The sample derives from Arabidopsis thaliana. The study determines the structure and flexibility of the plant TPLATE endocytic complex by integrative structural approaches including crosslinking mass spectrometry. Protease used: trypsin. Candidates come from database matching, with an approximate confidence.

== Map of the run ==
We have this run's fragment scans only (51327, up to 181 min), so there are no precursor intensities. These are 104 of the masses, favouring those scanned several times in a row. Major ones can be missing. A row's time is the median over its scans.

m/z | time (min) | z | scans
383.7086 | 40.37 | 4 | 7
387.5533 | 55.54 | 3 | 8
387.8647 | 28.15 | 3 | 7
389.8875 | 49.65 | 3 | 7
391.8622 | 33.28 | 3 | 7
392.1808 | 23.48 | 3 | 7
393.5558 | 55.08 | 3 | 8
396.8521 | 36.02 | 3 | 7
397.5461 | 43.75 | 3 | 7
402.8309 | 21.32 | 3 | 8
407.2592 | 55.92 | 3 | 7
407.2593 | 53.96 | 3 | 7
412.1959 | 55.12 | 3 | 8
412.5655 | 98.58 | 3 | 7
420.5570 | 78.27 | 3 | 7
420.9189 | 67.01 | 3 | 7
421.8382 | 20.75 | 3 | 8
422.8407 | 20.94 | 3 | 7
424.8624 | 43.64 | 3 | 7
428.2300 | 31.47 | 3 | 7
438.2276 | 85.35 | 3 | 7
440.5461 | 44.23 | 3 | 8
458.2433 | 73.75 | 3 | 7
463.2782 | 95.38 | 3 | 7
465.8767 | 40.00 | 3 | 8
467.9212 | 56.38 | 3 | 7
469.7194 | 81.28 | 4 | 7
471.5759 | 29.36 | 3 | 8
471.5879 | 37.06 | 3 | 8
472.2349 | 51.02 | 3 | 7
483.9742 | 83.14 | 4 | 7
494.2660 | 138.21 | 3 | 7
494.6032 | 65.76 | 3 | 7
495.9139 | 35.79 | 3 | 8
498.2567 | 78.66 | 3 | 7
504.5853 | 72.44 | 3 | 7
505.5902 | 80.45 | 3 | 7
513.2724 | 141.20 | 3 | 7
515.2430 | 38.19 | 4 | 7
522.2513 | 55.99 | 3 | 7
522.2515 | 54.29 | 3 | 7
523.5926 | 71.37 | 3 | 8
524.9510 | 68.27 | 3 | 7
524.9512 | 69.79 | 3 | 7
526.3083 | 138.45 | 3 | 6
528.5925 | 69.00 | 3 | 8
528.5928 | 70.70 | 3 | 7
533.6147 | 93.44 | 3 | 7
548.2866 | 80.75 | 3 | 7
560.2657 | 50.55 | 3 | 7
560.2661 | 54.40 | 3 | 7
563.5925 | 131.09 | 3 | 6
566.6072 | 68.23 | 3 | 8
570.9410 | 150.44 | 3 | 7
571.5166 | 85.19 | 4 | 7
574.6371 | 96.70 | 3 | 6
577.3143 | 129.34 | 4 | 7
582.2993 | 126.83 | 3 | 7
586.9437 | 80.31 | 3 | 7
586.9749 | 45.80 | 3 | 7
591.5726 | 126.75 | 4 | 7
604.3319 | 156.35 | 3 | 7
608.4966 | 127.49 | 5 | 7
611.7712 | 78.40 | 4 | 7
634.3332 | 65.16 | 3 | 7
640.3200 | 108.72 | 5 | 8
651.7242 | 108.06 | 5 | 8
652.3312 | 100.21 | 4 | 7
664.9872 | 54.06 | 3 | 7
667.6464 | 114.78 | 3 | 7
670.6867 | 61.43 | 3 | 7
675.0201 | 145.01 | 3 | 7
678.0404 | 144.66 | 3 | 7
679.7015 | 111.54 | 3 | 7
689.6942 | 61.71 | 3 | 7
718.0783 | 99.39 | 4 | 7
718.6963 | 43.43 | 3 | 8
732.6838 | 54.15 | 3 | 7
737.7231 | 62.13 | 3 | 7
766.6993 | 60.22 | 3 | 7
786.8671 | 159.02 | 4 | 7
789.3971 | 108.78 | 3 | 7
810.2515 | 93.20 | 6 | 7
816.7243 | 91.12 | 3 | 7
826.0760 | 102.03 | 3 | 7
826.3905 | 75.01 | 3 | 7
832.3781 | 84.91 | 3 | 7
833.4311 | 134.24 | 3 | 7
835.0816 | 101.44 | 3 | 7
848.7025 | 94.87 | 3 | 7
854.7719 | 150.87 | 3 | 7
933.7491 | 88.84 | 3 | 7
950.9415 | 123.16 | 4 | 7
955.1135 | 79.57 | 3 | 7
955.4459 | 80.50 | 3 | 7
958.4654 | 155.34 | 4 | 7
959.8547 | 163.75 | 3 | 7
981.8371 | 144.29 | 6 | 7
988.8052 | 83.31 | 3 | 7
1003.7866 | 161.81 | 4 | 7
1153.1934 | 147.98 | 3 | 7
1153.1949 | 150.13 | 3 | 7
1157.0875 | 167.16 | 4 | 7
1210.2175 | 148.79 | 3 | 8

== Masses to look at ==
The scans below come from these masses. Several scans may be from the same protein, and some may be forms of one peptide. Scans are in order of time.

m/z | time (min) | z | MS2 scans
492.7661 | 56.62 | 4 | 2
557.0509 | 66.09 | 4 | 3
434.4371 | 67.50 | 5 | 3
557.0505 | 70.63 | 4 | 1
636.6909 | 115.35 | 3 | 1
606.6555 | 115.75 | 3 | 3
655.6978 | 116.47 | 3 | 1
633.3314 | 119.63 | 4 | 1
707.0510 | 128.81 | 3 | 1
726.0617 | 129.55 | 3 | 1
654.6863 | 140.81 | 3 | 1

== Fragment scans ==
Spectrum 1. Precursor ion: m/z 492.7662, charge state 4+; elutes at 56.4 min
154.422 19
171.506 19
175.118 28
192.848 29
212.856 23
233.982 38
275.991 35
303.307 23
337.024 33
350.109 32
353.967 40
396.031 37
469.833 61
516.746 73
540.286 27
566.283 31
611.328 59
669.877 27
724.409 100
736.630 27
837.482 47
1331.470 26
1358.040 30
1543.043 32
Proposed sequence: HVHISESQNVIIADHIR
Estimated confidence: 90%
Next best: none in contention
Protein: GBF-interacting protein 1 N-terminal domain-containing protein (At3g13990, A0A654F6Z5)
Fragment assignments: {"175.118": "y1", "516.746": "b9^2+", "540.286": "y4", "566.283": "b10^2+", "611.328": "y5", "724.409": "y6", "837.482": "y7"}

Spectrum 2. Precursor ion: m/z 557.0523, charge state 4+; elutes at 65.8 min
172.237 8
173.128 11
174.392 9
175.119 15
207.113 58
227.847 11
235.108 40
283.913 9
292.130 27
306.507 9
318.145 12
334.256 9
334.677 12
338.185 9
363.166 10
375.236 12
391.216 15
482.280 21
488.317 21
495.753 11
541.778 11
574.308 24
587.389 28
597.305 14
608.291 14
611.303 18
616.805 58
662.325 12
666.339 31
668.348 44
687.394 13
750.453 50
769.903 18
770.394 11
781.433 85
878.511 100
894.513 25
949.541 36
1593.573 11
Proposed sequence: LSHVHISESQNVIIADH[Carbamidomethyl]IR
Estimated confidence: 75%
Next best: none in contention
Protein: GBF-interacting protein 1 N-terminal domain-containing protein (At3g13990, A0A654F6Z5), if the peptide is right
Fragment assignments: {"173.128": "a2", "175.119": "y1", "334.677": "y5^2+", "338.185": "b3", "391.216": "y6^2+", "482.280": "y3", "495.753": "b9^2+", "574.308": "b5", "597.305": "y4", "608.291": "b11-17^2+", "616.805": "b11^2+", "666.339": "b12^2+", "668.348": "y5", "687.394": "b6", "769.903": "y13^2+", "781.433": "y6", "894.513": "y7"}

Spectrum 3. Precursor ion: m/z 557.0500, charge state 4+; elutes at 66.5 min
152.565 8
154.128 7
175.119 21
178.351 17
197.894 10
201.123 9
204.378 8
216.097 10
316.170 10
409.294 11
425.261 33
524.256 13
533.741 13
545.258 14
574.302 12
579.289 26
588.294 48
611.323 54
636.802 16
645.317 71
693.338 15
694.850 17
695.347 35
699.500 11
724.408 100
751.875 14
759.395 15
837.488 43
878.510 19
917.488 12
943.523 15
Proposed sequence: LSHVH[Carbamidomethyl]ISESQNVIIADHIR
Estimated confidence: 30%
Next best: LSH[Carbamidomethyl]VHISESQNVIIADHIR (30%); LSHVHISE[Carbamidomethyl]SQNVIIADHIR (5%); [Carbamidomethyl]-LSHVHISESQNVIIADHIR (5%)
Protein: GBF-interacting protein 1 N-terminal domain-containing protein (At3g13990, A0A654F6Z5), if the peptide is right
Fragment assignments under the best match: {"175.119": "y1", "201.123": "b2", "216.097": "SQ internal", "316.170": "b5^2+", "425.261": "y3", "524.256": "b9^2+", "579.289": "b10-18^2+", "588.294": "b10^2+", "611.323": "y5", "636.802": "b11-17^2+", "645.317": "b11^2+", "694.850": "b12^2+", "724.408": "y6", "837.488": "y7"}

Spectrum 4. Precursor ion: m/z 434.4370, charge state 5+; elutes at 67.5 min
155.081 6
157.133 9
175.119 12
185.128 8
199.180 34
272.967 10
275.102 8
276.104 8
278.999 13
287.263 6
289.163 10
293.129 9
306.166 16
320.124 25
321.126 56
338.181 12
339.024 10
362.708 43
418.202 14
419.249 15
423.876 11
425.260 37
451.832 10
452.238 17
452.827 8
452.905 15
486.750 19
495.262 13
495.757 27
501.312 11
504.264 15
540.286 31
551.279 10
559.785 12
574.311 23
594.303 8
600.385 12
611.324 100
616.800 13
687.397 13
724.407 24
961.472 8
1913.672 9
Compared with scan 1, this peptide measures about 200.11 Da heavier. Shared peaks include scan 1's y1, y4, y5 and y6. Moved by the same mass, divided by the ion's charge: that scan's b9^2+ to 616.800 (b11^2+ here).
Proposed sequence: LSHVHISESQNVIIADHIR
Estimated confidence: 99%
Next best: none in contention
Protein: GBF-interacting protein 1 N-terminal domain-containing protein (At3g13990, A0A654F6Z5)
Fragment assignments: {"157.133": "IA-28 internal", "175.119": "y1", "185.128": "IA internal", "306.166": "y5^2+", "338.181": "b3", "362.708": "y6^2+", "419.249": "y7^2+", "425.260": "y3", "452.238": "b8^2+", "486.750": "b9-18^2+", "495.757": "b9^2+", "540.286": "y4", "551.279": "b10-17^2+", "559.785": "b10^2+", "574.311": "b5", "594.303": "y5-17", "611.324": "y5", "616.800": "b11^2+", "687.397": "b6", "724.407": "y6"}

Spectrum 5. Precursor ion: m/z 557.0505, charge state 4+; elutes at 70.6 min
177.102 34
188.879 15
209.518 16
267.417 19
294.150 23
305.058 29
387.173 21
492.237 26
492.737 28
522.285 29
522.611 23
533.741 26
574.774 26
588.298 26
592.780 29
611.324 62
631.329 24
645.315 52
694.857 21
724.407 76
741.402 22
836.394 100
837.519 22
Proposed sequence: LSHVH[Carbamidomethyl]ISESQNVIIADHIR
Estimated confidence: 15%
Next best: LSH[Carbamidomethyl]VHISESQNVIIADHIR (15%); [Carbamidomethyl]-LSHVHISESQNVIIADHIR (10%)
Protein: GBF-interacting protein 1 N-terminal domain-containing protein (At3g13990, A0A654F6Z5), if the peptide is right
Fragment assignments under the best match: {"522.285": "y4-18", "588.298": "b10^2+", "611.324": "y5", "631.329": "b5", "645.315": "b11^2+", "694.857": "b12^2+", "724.407": "y6", "741.402": "y13^2+"}

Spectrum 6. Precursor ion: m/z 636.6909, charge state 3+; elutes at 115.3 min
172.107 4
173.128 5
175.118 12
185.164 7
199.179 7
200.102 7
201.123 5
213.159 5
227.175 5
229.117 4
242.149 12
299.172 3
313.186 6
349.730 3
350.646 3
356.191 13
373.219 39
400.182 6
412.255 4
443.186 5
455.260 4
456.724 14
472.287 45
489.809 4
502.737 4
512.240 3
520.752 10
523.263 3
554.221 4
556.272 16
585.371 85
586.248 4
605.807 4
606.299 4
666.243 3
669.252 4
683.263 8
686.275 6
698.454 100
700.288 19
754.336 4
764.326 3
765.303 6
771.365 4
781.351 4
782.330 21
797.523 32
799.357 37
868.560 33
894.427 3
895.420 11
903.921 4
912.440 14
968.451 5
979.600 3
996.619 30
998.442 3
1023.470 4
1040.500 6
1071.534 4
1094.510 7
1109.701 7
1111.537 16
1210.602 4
Proposed sequence: IDQDNNVIQAVIIVPTR
Estimated confidence: 99%
Next best: none in contention
Protein: DEAD-box ATP-dependent RNA helicase 8 (RH8, Q8RXK6)
Fragment assignments: {"172.107": "QA-28 internal", "175.118": "y1", "185.164": "VI-28 internal", "199.179": "II-28 internal", "200.102": "QA internal", "201.123": "a2", "213.159": "VI internal", "227.175": "II internal", "229.117": "b2", "242.149": "IQ internal", "299.172": "QAV internal", "313.186": "IQA internal", "349.730": "y6^2+", "356.191": "y3-17", "373.219": "y3", "412.255": "VIQA internal", "443.186": "DNNV internal", "455.260": "y4-17", "472.287": "y4", "489.809": "y9-18^2+", "585.371": "y5", "586.248": "b5", "683.263": "b6-17", "698.454": "y6", "700.288": "b6", "771.365": "a7", "781.351": "b7-18", "782.330": "b7-17", "797.523": "y7", "799.357": "b7", "868.560": "y8", "894.427": "b8-18", "895.420": "b8-17", "912.440": "b8", "979.600": "y9-17", "996.619": "y9", "1023.470": "b9-17", "1040.500": "b9", "1094.510": "b10-17", "1109.701": "y10", "1111.537": "b10", "1210.602": "b11"}

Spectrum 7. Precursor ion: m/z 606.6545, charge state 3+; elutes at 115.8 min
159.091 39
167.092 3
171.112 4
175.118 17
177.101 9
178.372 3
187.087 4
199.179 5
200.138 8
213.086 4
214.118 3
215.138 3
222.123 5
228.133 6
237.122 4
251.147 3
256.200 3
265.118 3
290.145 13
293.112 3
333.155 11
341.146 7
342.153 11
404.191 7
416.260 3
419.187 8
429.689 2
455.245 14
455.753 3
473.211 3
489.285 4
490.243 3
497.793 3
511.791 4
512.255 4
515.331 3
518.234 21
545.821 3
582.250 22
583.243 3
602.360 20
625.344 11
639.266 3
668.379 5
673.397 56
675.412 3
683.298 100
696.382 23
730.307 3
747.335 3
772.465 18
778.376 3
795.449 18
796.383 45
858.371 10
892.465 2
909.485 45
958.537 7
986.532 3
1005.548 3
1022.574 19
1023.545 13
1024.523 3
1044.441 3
Proposed sequence: FGHLGLAVNLITYEDR
Estimated confidence: 99%
Next best: none in contention
Protein: DEAD-box ATP-dependent RNA helicase 8 (RH8, Q8RXK6)
Fragment assignments: {"171.112": "LG internal", "175.118": "y1", "177.101": "a2", "187.087": "b2-18", "200.138": "NL-28 internal", "214.118": "VN internal", "215.138": "IT internal", "228.133": "NL internal", "237.122": "TY-28 internal", "251.147": "HL internal", "265.118": "TY internal", "290.145": "y2", "293.112": "YE internal", "342.153": "b3", "419.187": "y3", "511.791": "b10^2+", "512.255": "b5", "582.250": "y4", "625.344": "b6", "683.298": "y5", "696.382": "b7", "778.376": "y6-18", "795.449": "b8", "796.383": "y6", "892.465": "b9-17", "909.485": "b9", "1005.548": "b10-17", "1022.574": "b10"}

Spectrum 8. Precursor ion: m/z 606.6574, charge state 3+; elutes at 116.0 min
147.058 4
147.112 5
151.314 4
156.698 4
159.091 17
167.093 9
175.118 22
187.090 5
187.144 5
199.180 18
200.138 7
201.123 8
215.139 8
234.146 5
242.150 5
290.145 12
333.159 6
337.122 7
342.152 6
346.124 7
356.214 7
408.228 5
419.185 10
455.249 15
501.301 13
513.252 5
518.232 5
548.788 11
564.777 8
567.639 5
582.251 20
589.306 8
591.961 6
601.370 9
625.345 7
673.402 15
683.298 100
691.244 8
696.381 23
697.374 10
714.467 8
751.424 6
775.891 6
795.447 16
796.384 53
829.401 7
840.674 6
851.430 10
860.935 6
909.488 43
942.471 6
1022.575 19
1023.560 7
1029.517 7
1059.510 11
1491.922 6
Same precursor as scan 7 and at about the same time. The peaks in common include scan 7's b9, b10, y1, y2, y3, y4, y5 and y6.
Proposed sequence: FGHLGLAVNLITYEDR
Estimated confidence: 99%
Next best: none in contention
Protein: DEAD-box ATP-dependent RNA helicase 8 (RH8, Q8RXK6)
Fragment assignments: {"175.118": "y1", "187.090": "b2-18", "187.144": "IT-28 internal", "215.139": "IT internal", "242.150": "GLA internal", "290.145": "y2", "342.152": "b3", "419.185": "y3", "582.251": "y4", "625.345": "b6", "683.298": "y5", "696.381": "b7", "795.447": "b8", "796.384": "y6", "909.488": "b9", "1022.575": "b10"}

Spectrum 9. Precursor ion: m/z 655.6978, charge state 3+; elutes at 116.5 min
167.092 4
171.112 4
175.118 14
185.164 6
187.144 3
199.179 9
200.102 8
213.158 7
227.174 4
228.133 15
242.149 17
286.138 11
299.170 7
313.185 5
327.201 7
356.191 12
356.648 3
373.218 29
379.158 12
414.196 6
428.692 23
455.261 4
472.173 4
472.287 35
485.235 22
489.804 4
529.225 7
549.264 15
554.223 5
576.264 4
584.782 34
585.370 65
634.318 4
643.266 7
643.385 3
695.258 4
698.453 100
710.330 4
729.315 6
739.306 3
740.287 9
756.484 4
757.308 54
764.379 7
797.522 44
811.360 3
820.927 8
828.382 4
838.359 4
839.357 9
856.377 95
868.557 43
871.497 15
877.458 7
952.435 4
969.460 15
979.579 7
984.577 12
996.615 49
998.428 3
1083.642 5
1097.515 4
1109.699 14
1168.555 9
Proposed sequence: ID[Carbamidomethyl]QDNNVIQAVIIVPTR
Estimated confidence: 45%
Next best: [Carbamidomethyl]-IDQDNNVIQAVIIVPTR (5%)
Protein: DEAD-box ATP-dependent RNA helicase 8 (RH8, Q8RXK6), if the peptide is right
Fragment assignments under the best match: {"171.112": "AV internal", "175.118": "y1", "185.164": "VI-28 internal", "199.179": "II-28 internal", "200.102": "QA internal", "213.158": "VI internal", "227.174": "II internal", "228.133": "y4-17^2+", "242.149": "IQ internal", "286.138": "b2", "299.170": "QAV internal", "313.185": "IQA internal", "327.201": "NVI internal", "356.191": "y3-17", "373.218": "y3", "414.196": "b3", "455.261": "y4-17", "472.287": "y4", "489.804": "y9-18^2+", "529.225": "b4", "585.370": "y5", "643.266": "b5", "698.453": "y6", "729.315": "a6", "740.287": "b6-17", "757.308": "b6", "797.522": "y7", "828.382": "a7", "838.359": "b7-18", "839.357": "b7-17", "856.377": "b7", "868.557": "y8", "952.435": "b8-17", "969.460": "b8", "996.615": "y9", "1097.515": "b9", "1109.699": "y10", "1168.555": "b10"}

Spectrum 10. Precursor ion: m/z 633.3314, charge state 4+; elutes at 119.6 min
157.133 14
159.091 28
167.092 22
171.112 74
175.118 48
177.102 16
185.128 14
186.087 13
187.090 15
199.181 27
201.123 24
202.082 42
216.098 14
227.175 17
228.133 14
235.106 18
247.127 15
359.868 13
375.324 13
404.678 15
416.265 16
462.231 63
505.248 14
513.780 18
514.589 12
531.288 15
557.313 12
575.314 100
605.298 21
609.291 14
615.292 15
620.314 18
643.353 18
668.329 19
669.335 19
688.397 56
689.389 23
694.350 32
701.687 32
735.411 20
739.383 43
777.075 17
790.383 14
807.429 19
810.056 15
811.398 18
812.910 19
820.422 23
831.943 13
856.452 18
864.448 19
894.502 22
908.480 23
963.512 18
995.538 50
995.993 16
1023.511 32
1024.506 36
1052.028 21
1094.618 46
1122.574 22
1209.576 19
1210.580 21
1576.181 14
Proposed sequence: SNLLLDIHLHDHVDTLYDQIR
Estimated confidence: 99%
Next best: none in contention
Protein: COP9 signalosome complex subunit 1 (CSN1, P45432)
Fragment assignments: {"175.118": "y1", "202.082": "b2", "416.265": "y3", "531.288": "y4", "694.350": "y5", "701.687": "y17^3+", "739.383": "y18^3+", "777.075": "y19^3+", "807.429": "y6", "812.910": "y13^2+", "908.480": "y7", "1023.511": "y8", "1024.506": "y8 13C", "1052.028": "y17^2+", "1122.574": "y9"}

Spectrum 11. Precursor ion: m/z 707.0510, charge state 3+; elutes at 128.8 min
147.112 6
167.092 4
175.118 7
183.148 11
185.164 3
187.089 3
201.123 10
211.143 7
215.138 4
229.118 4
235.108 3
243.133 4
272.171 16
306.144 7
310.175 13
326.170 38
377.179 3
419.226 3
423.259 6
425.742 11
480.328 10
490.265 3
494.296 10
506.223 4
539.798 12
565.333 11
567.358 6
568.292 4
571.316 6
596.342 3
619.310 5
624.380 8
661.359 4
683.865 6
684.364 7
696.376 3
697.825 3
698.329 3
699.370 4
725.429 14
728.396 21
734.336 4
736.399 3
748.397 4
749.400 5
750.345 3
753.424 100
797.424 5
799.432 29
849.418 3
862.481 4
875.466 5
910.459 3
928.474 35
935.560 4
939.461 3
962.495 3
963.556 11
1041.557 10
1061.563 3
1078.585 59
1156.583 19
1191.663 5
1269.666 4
Proposed sequence: RPIISGEPLDIEAYAALYK
Estimated confidence: 99%
Next best: none in contention
Protein: COP9 signalosome complex subunit 1 (CSN1, P45432)
Fragment assignments: {"147.112": "y1", "175.118": "b3-18^2+", "183.148": "PI-28 internal", "201.123": "IS internal", "211.143": "PI internal", "215.138": "IE-28 internal", "229.118": "LD internal", "235.108": "AY internal", "243.133": "IE internal", "306.144": "AYA internal", "310.175": "y2", "326.170": "PLD internal", "377.179": "AYAA internal", "419.226": "YAAL internal", "423.259": "y3", "425.742": "b8^2+", "480.328": "b4", "494.296": "y4", "539.798": "b10^2+", "565.333": "y5", "567.358": "b5", "568.292": "PLDIE internal", "596.342": "b11^2+", "624.380": "b6", "683.865": "y12^2+", "684.364": "y12^2+ 13C", "696.376": "b13^2+", "725.429": "a7", "728.396": "y6", "736.399": "b7-17", "753.424": "b7", "799.432": "y7", "910.459": "y8-18", "928.474": "y8", "935.560": "a9", "963.556": "b9", "1041.557": "y9", "1061.563": "b10-17", "1078.585": "b10", "1156.583": "y10", "1191.663": "b11", "1269.666": "y11"}

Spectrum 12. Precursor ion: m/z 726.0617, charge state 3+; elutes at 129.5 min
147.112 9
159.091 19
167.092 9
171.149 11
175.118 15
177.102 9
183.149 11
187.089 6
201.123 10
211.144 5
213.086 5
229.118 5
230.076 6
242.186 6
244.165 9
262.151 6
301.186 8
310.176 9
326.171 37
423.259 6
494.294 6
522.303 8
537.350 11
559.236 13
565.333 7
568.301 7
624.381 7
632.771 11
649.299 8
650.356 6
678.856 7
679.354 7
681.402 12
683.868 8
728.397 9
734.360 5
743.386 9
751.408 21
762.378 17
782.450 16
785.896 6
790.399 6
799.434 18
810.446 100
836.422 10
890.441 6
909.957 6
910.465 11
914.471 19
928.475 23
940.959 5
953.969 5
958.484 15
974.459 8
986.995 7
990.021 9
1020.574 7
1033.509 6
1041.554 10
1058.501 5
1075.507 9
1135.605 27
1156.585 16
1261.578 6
Against scan 11, this peptide measures about 57.03 Da heavier. The peaks in common include that scan's y4, y5, y6, y7, y8, y9, y10 and y12^2+. Shifted by that mass: scan 11's b4 to 537.350, b5 to 624.381, b6 to 681.402, b7 to 810.446, b9 to 1020.574.
Proposed sequence: [Carbamidomethyl]-RPIISGEPLDIEAYAALYK
Estimated confidence: 60%
Next best: none in contention
Protein: COP9 signalosome complex subunit 1 (CSN1, P45432), if the peptide is right
Fragment assignments: {"147.112": "y1", "183.149": "PI-28 internal", "201.123": "IS internal", "211.144": "PI internal", "229.118": "LD internal", "310.176": "y2", "326.171": "PLD internal", "423.259": "y3", "494.294": "y4", "537.350": "b4", "565.333": "y5", "568.301": "b10^2+", "624.381": "b5", "681.402": "b6", "683.868": "y12^2+", "728.397": "y6", "782.450": "a7", "799.434": "y7", "810.446": "b7", "910.465": "y8-18", "928.475": "y8", "1020.574": "b9", "1041.554": "y9", "1135.605": "b10", "1156.585": "y10"}

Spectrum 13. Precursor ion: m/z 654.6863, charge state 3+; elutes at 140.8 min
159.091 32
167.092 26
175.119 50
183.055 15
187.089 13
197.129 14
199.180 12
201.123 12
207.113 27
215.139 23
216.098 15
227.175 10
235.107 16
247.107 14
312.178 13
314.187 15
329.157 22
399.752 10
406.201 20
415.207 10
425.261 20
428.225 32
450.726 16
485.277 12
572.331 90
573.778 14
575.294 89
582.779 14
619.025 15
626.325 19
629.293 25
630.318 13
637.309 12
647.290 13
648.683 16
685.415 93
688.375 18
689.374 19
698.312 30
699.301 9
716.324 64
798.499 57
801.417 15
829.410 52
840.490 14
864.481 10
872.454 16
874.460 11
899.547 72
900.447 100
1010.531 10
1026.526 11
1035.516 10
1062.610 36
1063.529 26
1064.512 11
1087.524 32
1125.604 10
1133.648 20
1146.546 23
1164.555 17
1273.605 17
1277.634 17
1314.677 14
Proposed sequence: RDDLESLAYTLIFLHR
Estimated confidence: 99%
Next best: none in contention
Protein: non-specific serine/threonine protein kinase (AT9943_LOCUS10940, A0A7G2EPX0)
Fragment assignments: {"175.119": "y1", "197.129": "TL-18 internal", "199.180": "LI-28 internal", "201.123": "SL internal", "207.113": "AY-28 internal", "215.139": "TL internal", "227.175": "LI internal", "235.107": "AY internal", "312.178": "y2", "399.752": "y6^2+", "406.201": "b7-18^2+", "415.207": "b7^2+", "425.261": "y3", "450.726": "b8^2+", "572.331": "y4", "573.778": "b10-18^2+", "582.779": "b10^2+", "629.293": "b5", "630.318": "b11-18^2+", "648.683": "p-18^3+", "685.415": "y5", "698.312": "b6-18", "699.301": "b6-17", "716.324": "b6", "798.499": "y6", "801.417": "a7", "829.410": "b7", "872.454": "a8", "899.547": "y7", "900.447": "b8", "1062.610": "y8", "1133.648": "y9", "1146.546": "b10-18", "1164.555": "b10", "1277.634": "b11"}

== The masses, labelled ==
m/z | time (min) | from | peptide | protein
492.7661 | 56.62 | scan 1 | HVHISESQNVIIADHIR | GBF-interacting protein 1 N-terminal domain-containing protein (A0A654F6Z5)
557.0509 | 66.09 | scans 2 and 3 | LSHVHISESQNVIIADH[Carbamidomethyl]IR (uncertain) | GBF-interacting protein 1 N-terminal domain-containing protein (A0A654F6Z5), if the peptide is right
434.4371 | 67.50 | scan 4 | LSHVHISESQNVIIADHIR | GBF-interacting protein 1 N-terminal domain-containing protein (A0A654F6Z5)
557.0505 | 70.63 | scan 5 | LSHVH[Carbamidomethyl]ISESQNVIIADHIR (only a guess) | GBF-interacting protein 1 N-terminal domain-containing protein (A0A654F6Z5), if the peptide is right
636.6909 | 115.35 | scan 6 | IDQDNNVIQAVIIVPTR | RH8
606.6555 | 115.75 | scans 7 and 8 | FGHLGLAVNLITYEDR | RH8
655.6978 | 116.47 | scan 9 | ID[Carbamidomethyl]QDNNVIQAVIIVPTR (only a guess) | RH8, if the peptide is right
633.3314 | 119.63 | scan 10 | SNLLLDIHLHDHVDTLYDQIR | CSN1
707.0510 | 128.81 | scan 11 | RPIISGEPLDIEAYAALYK | CSN1
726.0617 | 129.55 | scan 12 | [Carbamidomethyl]-RPIISGEPLDIEAYAALYK (uncertain) | CSN1, if the peptide is right
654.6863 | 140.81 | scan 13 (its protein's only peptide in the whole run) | RDDLESLAYTLIFLHR | non-specific serine/threonine protein kinase (A0A7G2EPX0) (rests on one peptide)

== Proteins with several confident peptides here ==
- Scans 1 and 4: 2 peptides of GBF-interacting protein 1 N-terminal domain-containing protein (At3g13990, A0A654F6Z5). These scans cover residues 404-422 of its 848 residues. Scans 2, 3 and 5 may belong here too.
- Scans 6, 7 and 8: 2 peptides of DEAD-box ATP-dependent RNA helicase 8 (RH8, Q8RXK6). These scans cover residues 193-209 and 462-477 of its 505 residues. Scan 9 may belong here too.
- Scans 10 and 11: 2 peptides of COP9 signalosome complex subunit 1 (CSN1, P45432). These scans cover residues 26-44 and 319-339 of its 441 residues. Scan 12 may belong here too.